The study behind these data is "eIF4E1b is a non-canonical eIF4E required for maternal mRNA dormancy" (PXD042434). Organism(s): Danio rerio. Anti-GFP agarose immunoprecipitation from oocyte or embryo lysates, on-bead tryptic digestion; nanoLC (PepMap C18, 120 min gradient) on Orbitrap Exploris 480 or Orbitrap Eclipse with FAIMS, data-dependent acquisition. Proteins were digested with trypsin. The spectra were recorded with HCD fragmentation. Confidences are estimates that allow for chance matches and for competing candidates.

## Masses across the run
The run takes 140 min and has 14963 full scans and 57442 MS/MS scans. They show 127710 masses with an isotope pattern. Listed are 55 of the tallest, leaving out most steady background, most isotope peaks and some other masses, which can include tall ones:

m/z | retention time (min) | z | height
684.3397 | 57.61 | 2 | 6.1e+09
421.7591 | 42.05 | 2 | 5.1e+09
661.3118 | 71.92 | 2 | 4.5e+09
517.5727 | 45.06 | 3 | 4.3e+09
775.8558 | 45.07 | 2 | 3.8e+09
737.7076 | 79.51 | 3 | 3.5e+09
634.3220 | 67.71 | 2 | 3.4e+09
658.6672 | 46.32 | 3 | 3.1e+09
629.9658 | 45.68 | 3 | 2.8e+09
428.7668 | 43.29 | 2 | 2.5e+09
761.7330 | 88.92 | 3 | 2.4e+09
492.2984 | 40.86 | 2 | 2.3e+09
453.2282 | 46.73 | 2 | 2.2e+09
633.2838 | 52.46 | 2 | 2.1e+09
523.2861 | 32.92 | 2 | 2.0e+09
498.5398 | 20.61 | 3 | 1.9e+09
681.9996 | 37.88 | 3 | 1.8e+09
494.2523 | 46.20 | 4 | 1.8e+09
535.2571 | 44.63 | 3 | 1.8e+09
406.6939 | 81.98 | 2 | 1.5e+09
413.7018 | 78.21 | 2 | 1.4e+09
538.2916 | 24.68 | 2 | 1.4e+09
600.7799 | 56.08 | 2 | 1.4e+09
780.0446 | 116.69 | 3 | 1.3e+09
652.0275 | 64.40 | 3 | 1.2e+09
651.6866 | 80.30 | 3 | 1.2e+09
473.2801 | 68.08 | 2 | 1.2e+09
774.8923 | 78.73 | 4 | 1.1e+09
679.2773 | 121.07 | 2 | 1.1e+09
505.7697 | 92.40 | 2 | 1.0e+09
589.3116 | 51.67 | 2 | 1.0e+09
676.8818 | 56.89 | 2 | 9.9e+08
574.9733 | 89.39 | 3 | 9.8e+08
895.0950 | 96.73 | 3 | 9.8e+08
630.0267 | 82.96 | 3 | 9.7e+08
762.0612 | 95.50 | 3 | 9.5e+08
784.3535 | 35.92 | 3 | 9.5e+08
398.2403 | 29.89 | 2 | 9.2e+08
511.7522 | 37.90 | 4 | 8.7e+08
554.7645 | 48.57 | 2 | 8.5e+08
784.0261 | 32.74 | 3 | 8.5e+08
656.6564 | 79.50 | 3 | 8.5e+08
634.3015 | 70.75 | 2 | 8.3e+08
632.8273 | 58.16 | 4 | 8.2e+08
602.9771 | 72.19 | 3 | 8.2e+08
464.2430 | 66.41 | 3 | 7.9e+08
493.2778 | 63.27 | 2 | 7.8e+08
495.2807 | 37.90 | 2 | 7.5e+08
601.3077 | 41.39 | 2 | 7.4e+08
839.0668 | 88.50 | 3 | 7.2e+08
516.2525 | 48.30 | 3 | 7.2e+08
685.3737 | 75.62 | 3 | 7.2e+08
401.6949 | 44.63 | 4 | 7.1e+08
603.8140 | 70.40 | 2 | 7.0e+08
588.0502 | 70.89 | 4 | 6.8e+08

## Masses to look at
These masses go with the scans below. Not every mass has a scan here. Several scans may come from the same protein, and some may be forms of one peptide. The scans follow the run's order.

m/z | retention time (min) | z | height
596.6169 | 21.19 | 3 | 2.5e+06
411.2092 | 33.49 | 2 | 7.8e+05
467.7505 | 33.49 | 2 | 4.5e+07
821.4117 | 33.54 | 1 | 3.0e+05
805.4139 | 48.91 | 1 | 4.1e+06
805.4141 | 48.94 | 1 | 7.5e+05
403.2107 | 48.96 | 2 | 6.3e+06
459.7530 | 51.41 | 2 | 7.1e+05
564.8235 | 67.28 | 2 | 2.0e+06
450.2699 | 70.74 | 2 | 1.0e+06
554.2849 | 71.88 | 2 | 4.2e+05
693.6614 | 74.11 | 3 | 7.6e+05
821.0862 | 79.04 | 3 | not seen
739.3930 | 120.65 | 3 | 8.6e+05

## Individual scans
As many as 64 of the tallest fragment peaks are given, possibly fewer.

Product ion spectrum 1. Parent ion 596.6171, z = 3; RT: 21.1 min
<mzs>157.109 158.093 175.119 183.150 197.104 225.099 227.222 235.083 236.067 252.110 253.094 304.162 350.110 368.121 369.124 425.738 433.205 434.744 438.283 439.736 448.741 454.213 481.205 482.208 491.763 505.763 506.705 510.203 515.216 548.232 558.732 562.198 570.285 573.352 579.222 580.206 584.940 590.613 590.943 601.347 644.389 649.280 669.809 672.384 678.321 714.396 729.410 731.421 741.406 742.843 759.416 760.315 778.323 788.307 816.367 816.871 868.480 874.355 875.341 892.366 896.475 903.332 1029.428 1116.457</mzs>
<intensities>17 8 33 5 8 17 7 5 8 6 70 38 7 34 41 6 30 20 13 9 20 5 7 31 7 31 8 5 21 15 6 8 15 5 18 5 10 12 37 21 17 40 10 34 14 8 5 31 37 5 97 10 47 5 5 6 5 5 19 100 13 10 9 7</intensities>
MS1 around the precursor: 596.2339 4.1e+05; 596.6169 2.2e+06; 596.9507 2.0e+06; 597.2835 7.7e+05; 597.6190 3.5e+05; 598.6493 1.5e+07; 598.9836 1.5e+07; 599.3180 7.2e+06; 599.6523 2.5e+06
Proposed peptide: RPLAYASHNETDEER
Confidence in the match: confident
From: Calpain small subunit 1b (capns1b, A7MBX1)
Explained peaks: 892.366: y7; 759.416: b7; 778.323: y6; 649.280: y5; 304.162: y2; 741.406: b7-H2O; 590.943: precursor-NH3+++; 672.384: b6; 175.119: y1; 731.421: a7; 505.763: b9++; 433.205: y3; 515.216: y8++; 601.347: b5; 448.741: b8++; 875.341: y7-NH3; 644.389: a6; 157.109: y1-H2O; 225.099: internal-SH; 570.285: b10++; 548.232: y4; 678.321: b12++; 438.283: b4; 896.475: b8; 590.613: precursor-H2O+++; 760.315: y6-H2O; 669.809: b12-NH3++; 439.736: b8-H2O++; 1029.428: y8; 197.104: internal-SH-CO; 506.705: y8-NH3++; 158.093: y1-NH3; 1116.457: y9; 252.110: internal-HN; 816.871: y14++ M+1; 558.732: y9++; 742.843: b13++; 868.480: a8; 874.355: y7-H2O; 573.352: a5; 816.367: y14++

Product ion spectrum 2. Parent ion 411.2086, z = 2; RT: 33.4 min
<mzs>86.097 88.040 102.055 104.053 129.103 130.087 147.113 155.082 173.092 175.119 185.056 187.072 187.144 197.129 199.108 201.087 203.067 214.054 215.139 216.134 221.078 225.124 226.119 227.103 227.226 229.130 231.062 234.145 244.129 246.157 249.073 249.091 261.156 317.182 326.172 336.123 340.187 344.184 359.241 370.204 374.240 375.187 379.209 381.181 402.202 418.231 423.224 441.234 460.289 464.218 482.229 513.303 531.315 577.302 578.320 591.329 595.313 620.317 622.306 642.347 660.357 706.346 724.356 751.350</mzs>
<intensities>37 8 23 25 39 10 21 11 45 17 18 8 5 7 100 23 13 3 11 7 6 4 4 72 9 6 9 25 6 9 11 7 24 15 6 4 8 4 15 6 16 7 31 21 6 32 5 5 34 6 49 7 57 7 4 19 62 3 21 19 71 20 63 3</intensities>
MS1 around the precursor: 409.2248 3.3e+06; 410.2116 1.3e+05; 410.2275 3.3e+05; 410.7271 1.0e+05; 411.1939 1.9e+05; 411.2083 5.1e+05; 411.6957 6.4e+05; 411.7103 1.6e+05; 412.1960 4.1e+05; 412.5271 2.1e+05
Proposed peptide: PEITM[Oxidation]SK
Confidence in the match: confident
From: Vitellogenin 1 (vtg1, Q1LWN2)
Explained peaks: 199.108: a2; 227.103: b2; 660.357: y6-CH4SO; 724.356: y6; 595.313: y5; 531.315: y5-CH4SO; 482.229: y4; 129.103: y1-H2O; 86.097: immonium L/I; 418.231: y4-CH4SO; 379.209: precursor-CH4SO++; 104.053: immonium M; 234.145: y2; 102.055: immonium E; 147.113: y1; 381.181: y3; 706.346: y6-H2O; 317.182: y3-CH4SO; 215.139: internal-IT; 130.087: y1-NH3; 340.187: b3; 577.302: y5-H2O; 249.091: internal-TM[Oxidation]; 216.134: y2-H2O; 197.129: internal-IT-H2O; 464.218: y4-H2O; 402.202: precursor-H2O++; 326.172: internal-EIT-H2O; 423.224: b4-H2O; 441.234: b4; 187.144: internal-IT-CO; 344.184: internal-EIT; 336.123: internal-TM[Oxidation]S

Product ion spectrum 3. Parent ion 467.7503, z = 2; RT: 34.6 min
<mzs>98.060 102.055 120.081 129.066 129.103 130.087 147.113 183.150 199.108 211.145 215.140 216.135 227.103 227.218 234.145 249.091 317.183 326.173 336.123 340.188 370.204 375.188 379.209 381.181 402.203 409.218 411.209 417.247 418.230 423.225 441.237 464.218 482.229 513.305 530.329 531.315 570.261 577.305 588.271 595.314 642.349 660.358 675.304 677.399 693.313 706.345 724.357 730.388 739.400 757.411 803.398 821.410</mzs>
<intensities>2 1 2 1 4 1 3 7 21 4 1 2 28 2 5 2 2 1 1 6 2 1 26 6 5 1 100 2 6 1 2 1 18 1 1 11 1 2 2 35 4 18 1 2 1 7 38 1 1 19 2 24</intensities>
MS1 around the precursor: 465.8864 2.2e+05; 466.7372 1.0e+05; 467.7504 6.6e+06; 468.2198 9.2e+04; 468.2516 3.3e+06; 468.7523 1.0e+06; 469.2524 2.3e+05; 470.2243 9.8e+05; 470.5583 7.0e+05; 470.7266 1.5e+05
Relative to scan 2, this peptide measures about 113.08 Da heavier. The two peak together, so the shorter may have broken off the longer in the ion source. The peaks in common include scan 2's y1, y2, y3, y4, y5 and y6. Moved by the same mass: scan 2's b2 to 340.188 (b3 here).
Proposed peptide: IPEITM[Oxidation]SK
Confidence in the match: confident
From: Vitellogenin 1 (vtg1, Q1LWN2)
Explained peaks: 411.209: y7++; 724.357: y6; 595.314: y5; 227.103: internal-PE; 379.209: y7-CH4SO++; 821.410: y7; 199.108: internal-PE-CO; 757.411: y7-CH4SO; 482.229: y4; 660.358: y6-CH4SO; 531.315: y5-CH4SO; 706.345: y6-H2O; 183.150: a2; 418.230: y4-CH4SO; 340.188: b3; 381.181: y3; 402.203: y7-H2O++; 234.145: y2; 129.103: y1-H2O; 211.145: b2; 147.113: y1; 577.305: y5-H2O; 317.183: y3-CH4SO; 441.237: internal-PEIT; 588.271: internal-PEITM[Oxidation]; 216.135: y2-H2O; 803.398: y7-H2O; 249.091: internal-TM[Oxidation]; 130.087: y1-NH3; 464.218: y4-H2O; 675.304: internal-PEITM[Oxidation]S; 215.140: internal-IT; 102.055: immonium E; 336.123: internal-TM[Oxidation]S

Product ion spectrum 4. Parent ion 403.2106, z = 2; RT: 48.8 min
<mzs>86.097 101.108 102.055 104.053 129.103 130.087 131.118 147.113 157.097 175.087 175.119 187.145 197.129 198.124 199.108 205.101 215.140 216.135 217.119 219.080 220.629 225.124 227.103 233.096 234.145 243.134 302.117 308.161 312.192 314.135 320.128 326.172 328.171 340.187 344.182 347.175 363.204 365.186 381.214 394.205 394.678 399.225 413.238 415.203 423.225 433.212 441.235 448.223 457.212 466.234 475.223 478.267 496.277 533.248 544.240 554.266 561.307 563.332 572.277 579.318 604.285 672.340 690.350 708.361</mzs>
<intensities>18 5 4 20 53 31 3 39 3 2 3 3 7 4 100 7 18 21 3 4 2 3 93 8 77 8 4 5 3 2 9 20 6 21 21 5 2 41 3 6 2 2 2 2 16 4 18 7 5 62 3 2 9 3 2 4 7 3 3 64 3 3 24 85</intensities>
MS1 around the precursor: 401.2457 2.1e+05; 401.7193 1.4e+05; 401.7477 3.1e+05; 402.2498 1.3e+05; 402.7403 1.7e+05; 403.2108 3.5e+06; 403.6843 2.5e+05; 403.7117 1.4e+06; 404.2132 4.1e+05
Compared with scan 2, the neutral mass is about 16.00 Da lighter. The peaks in common include that scan's b2, b3, b4, y1 and y2. Shifted by that mass: scan 2's y3 to 365.186, y4 to 466.234, y5 to 579.318, y6 to 708.361.
Proposed peptide: PEITMSK
Confidence in the match: confident
From: Vitellogenin 1 (vtg1, Q1LWN2)
Explained peaks: 199.108: a2; 227.103: b2; 708.361: y6; 234.145: y2; 579.318: y5; 466.234: y4; 129.103: y1-H2O; 365.186: y3; 147.113: y1; 130.087: y1-NH3; 690.350: y6-H2O; 340.187: b3; 344.182: internal-EIT; 216.135: y2-H2O; 326.172: internal-EIT-H2O; 104.053: immonium M; 215.140: internal-IT; 441.235: b4; 86.097: immonium L/I; 423.225: b4-H2O; 320.128: internal-TMS; 243.134: internal-EI; 233.096: internal-TM; 561.307: y5-H2O; 197.129: internal-IT-H2O; 205.101: internal-TM-CO; 448.223: y4-H2O; 394.205: precursor-H2O++; 101.108: immonium K; 347.175: y3-H2O; 219.080: internal-MS; 554.266: b5-H2O; 433.212: internal-ITMS; 102.055: immonium E; 302.117: internal-TMS-H2O; 187.145: internal-IT-CO; 475.223: internal-EITM; 312.192: a3; 217.119: y2-NH3; 225.124: internal-EI-H2O; 572.277: b5; 413.238: a4

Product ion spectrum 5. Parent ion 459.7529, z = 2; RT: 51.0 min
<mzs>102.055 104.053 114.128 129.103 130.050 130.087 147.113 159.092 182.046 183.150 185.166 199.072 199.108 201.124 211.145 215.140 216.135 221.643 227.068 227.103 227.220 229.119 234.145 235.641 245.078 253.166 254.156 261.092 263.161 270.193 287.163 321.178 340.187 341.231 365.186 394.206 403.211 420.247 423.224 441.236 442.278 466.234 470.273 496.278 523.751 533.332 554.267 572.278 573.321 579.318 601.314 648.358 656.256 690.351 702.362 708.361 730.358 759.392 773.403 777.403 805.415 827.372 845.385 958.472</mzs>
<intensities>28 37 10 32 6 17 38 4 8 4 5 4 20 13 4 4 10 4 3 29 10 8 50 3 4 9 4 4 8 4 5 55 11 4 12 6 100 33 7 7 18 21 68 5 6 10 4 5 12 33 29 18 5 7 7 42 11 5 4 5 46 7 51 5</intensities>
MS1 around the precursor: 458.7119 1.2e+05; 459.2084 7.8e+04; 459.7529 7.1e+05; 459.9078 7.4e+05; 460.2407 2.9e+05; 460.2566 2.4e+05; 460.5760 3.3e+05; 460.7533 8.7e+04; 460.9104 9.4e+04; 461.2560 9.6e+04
Against scan 3, the neutral mass is about 15.99 Da lighter. Shared peaks include that scan's b2, b3, y1 and y2. Shifted by that mass: scan 3's y3 to 365.186, y4 to 466.234, y5 to 579.318, y6 to 708.361, y7 to 805.415.
Proposed peptide: IPEITMSK
Confidence in the match: confident
From: Vitellogenin 1 (vtg1, Q1LWN2)
Explained peaks: 403.211: y7++; 234.145: y2; 805.415: y7; 708.361: y6; 147.113: y1; 104.053: immonium M; 579.318: y5; 129.103: y1-H2O; 227.103: internal-PE; 102.055: immonium E; 466.234: y4; 199.108: internal-PE-CO; 130.087: y1-NH3; 365.186: y3; 340.187: b3; 216.135: y2-H2O; 690.351: y6-H2O; 441.236: internal-PEIT; 394.206: y7-H2O++; 572.278: internal-PEITM; 183.150: a2; 215.140: internal-IT; 211.145: b2

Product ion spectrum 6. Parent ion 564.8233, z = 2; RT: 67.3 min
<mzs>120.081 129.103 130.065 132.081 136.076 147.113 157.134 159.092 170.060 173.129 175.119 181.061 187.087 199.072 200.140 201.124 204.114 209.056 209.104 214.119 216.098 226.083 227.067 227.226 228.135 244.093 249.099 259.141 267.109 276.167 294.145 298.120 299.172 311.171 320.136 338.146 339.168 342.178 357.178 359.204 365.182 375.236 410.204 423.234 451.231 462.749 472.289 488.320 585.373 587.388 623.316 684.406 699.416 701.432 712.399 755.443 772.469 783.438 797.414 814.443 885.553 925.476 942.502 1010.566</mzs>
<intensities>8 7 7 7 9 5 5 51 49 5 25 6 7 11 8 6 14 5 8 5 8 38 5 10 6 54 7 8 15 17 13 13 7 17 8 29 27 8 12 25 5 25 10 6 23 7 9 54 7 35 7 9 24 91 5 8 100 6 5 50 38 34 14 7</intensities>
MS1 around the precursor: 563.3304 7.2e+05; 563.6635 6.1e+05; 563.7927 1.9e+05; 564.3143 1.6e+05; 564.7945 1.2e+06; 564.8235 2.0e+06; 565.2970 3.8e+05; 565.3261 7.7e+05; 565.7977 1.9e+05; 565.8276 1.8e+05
Proposed peptide: ENLANVLVTR
Confidence in the match: confident
From: Desmocollin 2-like protein (dsc2l, F1QSQ0)
Explained peaks: 772.469: y7; 701.432: y6; 244.093: b2; 488.320: y4; 226.083: b2-H2O; 885.553: y8; 587.388: y5; 339.168: b3-H2O; 175.119: y1; 375.236: y3; 276.167: y2; 357.178: b3; 410.204: b4-H2O; 684.406: y6-NH3; 755.443: y7-NH3; 200.140: internal-NL-CO; 259.141: y2-NH3; 216.098: a2; 623.316: b6-H2O; 299.172: internal-NLA; 201.124: internal-VT; 228.135: internal-NL; 227.067: b2-NH3; 214.119: internal-NV; 173.129: internal-VT-CO

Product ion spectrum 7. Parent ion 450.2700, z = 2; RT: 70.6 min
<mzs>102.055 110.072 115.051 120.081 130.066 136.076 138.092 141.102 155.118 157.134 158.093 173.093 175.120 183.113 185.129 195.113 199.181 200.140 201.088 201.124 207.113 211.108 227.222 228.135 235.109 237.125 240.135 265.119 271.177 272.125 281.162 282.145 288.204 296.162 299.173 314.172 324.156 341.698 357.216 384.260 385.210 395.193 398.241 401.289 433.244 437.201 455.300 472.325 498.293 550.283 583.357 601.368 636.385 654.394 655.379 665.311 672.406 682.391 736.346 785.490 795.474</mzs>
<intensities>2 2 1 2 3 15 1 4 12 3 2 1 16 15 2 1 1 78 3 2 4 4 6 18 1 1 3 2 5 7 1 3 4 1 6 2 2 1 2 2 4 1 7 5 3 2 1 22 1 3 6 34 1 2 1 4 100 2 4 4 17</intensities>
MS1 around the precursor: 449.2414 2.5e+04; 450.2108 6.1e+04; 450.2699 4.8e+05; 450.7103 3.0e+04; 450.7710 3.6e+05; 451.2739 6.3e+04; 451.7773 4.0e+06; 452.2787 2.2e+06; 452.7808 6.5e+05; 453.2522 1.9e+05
Proposed peptide: NLAEALLR
Confidence in the match: confident
From: ATP-dependent zinc metalloprotease YME1L1 (yme1l1b, A0A0R4IJC7)
Explained peaks: 672.406: y6; 200.140: a2; 601.368: y5; 472.325: y4; 228.135: b2; 175.120: y1; 272.125: internal-AEA; 299.173: b3; 583.357: y5-H2O; 271.177: a3; 401.289: y3; 785.490: y7; 385.210: internal-LAEA; 288.204: y2; 211.108: b2-NH3; 201.088: internal-AE; 157.134: internal-LA-CO; 282.145: b3-NH3; 185.129: internal-LA; 314.172: internal-LAE; 158.093: y1-NH3; 102.055: immonium E; 384.260: y3-NH3; 654.394: y6-H2O; 281.162: b3-H2O; 655.379: y6-NH3; 455.300: y4-NH3; 173.093: internal-AE-CO; 296.162: internal-LAE-H2O

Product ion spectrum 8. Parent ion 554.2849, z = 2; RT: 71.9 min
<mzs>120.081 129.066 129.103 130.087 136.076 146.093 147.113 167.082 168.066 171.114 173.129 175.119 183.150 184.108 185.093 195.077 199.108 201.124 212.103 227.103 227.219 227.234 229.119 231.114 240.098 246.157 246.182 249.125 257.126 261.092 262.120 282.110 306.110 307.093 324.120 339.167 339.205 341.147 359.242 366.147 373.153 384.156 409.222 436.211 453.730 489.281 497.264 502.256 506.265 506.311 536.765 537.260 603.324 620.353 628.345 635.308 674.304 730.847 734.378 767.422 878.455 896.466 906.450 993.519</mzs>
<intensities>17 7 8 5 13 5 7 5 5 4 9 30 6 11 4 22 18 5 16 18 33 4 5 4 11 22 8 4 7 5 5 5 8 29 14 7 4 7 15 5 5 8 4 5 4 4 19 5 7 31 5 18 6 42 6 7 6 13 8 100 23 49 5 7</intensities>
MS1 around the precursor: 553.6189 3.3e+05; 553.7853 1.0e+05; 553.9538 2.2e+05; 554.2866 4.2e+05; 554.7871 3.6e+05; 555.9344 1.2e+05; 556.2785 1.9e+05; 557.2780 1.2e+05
Proposed peptide: NPEFNFIAR
Confidence in the match: confident
From: Desmocollin 2-like protein (dsc2l, F1QSQ0)
Explained peaks: 767.422: y6; 896.466: y7; 620.353: y5; 506.311: y4; 175.119: y1; 878.455: y7-H2O; 195.077: b2-NH3; 246.157: y2; 497.264: y8++; 199.108: internal-PE-CO; 227.103: internal-PE; 120.081: immonium F; 212.103: b2; 359.242: y3; 324.120: b3-NH3; 184.108: a2; 993.519: y8; 341.147: b3; 603.324: y5-NH3; 262.120: internal-FN; 489.281: y4-NH3

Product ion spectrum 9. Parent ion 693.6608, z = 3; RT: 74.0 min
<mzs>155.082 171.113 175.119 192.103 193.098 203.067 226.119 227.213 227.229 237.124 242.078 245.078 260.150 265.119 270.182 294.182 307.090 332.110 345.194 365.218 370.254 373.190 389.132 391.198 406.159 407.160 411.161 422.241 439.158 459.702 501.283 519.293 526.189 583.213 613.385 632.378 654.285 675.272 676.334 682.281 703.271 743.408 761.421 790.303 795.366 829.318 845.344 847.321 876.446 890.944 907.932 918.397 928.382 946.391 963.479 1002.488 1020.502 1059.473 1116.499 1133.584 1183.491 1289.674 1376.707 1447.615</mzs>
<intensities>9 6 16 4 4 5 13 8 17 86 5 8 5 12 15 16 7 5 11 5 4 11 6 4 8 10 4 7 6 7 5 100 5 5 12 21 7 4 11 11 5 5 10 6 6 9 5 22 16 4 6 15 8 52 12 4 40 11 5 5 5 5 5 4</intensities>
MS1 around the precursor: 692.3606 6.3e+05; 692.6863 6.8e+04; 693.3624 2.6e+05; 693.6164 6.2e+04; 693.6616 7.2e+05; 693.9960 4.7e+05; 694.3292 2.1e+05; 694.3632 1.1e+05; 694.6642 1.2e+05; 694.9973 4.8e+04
Proposed peptide: TYDADHSGVIGSDELPGAFK
Confidence in the match: confident
From: Calpain small subunit 1b (capns1b, A7MBX1)
Explained peaks: 519.293: y5; 237.124: a2; 946.391: b9; 1020.502: y10; 847.321: b8; 632.378: y6; 294.182: y2; 876.446: y8; 270.182: internal-GVI; 918.397: a9; 226.119: internal-PGA; 265.119: b2; 963.479: y9; 373.190: internal-PGAF; 1059.473: b10; 761.421: y7; 829.318: b8-H2O; 155.082: internal-PG; 245.078: internal-DE; 928.382: b9-H2O; 422.241: y4; 907.932: y18++; 790.303: b7; 171.113: internal-IG; 439.158: internal-DADH; 389.132: internal-GSDE; 703.271: b6; 1289.674: y13; 332.110: internal-SDE; 260.150: y5++; 203.067: internal-SD; 1376.707: y14; 1133.584: y11; 743.408: y7-H2O; 1116.499: b11; 365.218: y3; 675.272: a6; 1002.488: y10-H2O; 411.161: internal-ADHS

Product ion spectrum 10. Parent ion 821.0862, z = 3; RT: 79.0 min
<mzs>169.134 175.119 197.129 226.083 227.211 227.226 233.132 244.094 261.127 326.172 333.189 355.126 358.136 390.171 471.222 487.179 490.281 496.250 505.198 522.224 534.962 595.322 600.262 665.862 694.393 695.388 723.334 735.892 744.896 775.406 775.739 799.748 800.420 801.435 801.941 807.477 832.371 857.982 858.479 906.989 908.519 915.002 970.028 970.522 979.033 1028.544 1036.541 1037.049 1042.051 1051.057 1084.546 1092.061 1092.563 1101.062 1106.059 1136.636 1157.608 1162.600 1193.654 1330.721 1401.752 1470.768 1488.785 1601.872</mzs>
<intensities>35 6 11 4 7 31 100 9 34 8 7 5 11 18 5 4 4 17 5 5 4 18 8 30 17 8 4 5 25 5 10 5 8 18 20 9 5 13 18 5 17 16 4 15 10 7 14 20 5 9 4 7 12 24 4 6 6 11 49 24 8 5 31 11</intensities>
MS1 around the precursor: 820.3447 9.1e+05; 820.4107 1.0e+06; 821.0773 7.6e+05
Proposed peptide: no confident match

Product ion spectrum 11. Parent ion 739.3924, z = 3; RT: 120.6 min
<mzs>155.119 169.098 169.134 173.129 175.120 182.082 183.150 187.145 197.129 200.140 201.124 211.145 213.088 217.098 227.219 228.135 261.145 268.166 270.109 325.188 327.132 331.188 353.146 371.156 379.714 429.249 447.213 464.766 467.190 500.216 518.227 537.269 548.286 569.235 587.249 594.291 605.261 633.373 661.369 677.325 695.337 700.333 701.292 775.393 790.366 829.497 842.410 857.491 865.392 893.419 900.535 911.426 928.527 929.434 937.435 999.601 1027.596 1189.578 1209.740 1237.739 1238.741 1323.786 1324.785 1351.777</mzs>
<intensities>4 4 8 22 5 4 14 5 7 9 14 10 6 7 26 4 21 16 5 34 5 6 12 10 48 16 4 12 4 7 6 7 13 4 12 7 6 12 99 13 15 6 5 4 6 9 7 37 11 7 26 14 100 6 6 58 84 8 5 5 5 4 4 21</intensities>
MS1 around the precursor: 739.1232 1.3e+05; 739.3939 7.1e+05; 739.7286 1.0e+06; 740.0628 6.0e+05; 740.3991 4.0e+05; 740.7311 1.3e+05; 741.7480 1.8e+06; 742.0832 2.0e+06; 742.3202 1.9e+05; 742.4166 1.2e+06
Proposed peptide: RDIYLPVAVPINPDGTFSIE
Confidence in the match: fairly confident
From: Vitellogenin 1 (vtg1, Q1LWN2)
Explained peaks: 928.527: b8; 661.369: b5; 1027.596: b9; 999.601: a9; 379.714: b6++; 857.491: b7; 325.188: internal-PIN; 900.535: a8; 173.129: internal-SI-CO; 261.145: y2; 1351.777: b12; 429.249: b7++; 268.166: internal-PVA; 201.124: internal-SI; 183.150: internal-LP-CO; 548.286: b4; 633.373: a5; 464.766: b8++; 865.392: y8; 211.145: internal-LP; 371.156: internal-PDGT; 200.140: internal-IN-CO; 829.497: a7; 169.134: internal-PV-CO; 1189.578: y11; 594.291: internal-PINPDG; 197.129: internal-PV; 537.269: internal-PINPD; 605.261: internal-PDGTFS; 213.088: internal-PD; 518.227: internal-PDGTF; 331.188: b5++; 1209.740: a11; 1238.741: b11 M+1; 270.109: internal-PDG; 327.132: internal-NPD; 1237.739: b11; 1324.785: a12 M+1; 1323.786: a12; 228.135: internal-IN

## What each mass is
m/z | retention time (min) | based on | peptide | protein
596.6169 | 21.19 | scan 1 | RPLAYASHNETDEER | capns1b
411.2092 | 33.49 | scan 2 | PEITM[Oxidation]SK | vtg1
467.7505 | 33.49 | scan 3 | IPEITM[Oxidation]SK | vtg1
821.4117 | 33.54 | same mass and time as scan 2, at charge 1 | PEITM[Oxidation]SK | vtg1
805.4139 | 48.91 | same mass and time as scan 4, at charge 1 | PEITMSK | vtg1
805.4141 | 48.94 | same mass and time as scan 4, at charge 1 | PEITMSK | vtg1
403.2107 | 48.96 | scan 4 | PEITMSK | vtg1
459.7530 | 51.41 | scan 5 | IPEITMSK | vtg1
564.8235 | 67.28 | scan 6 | ENLANVLVTR | dsc2l
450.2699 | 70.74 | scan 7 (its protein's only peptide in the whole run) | NLAEALLR | yme1l1b (rests on one peptide)
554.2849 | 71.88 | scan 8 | NPEFNFIAR | dsc2l
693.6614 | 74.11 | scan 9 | TYDADHSGVIGSDELPGAFK | capns1b
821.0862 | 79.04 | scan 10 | no label | -
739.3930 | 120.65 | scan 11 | RDIYLPVAVPINPDGTFSIE | vtg1

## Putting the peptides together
- Scans 1 and 9: 2 peptides of Calpain small subunit 1b (capns1b, A7MBX1). These scans cover residues 30-44 and 125-144 of its 213 residues.
- Scans 2, 3, 4, 5 and 11: 3 peptides of Vitellogenin 1 (vtg1, Q1LWN2). These scans cover residues 1319-1346 of its 1362 residues.
- Scans 6 and 8: 2 peptides of Desmocollin 2-like protein (dsc2l, F1QSQ0). These scans cover residues 237-245 and 392-401 of its 934 residues.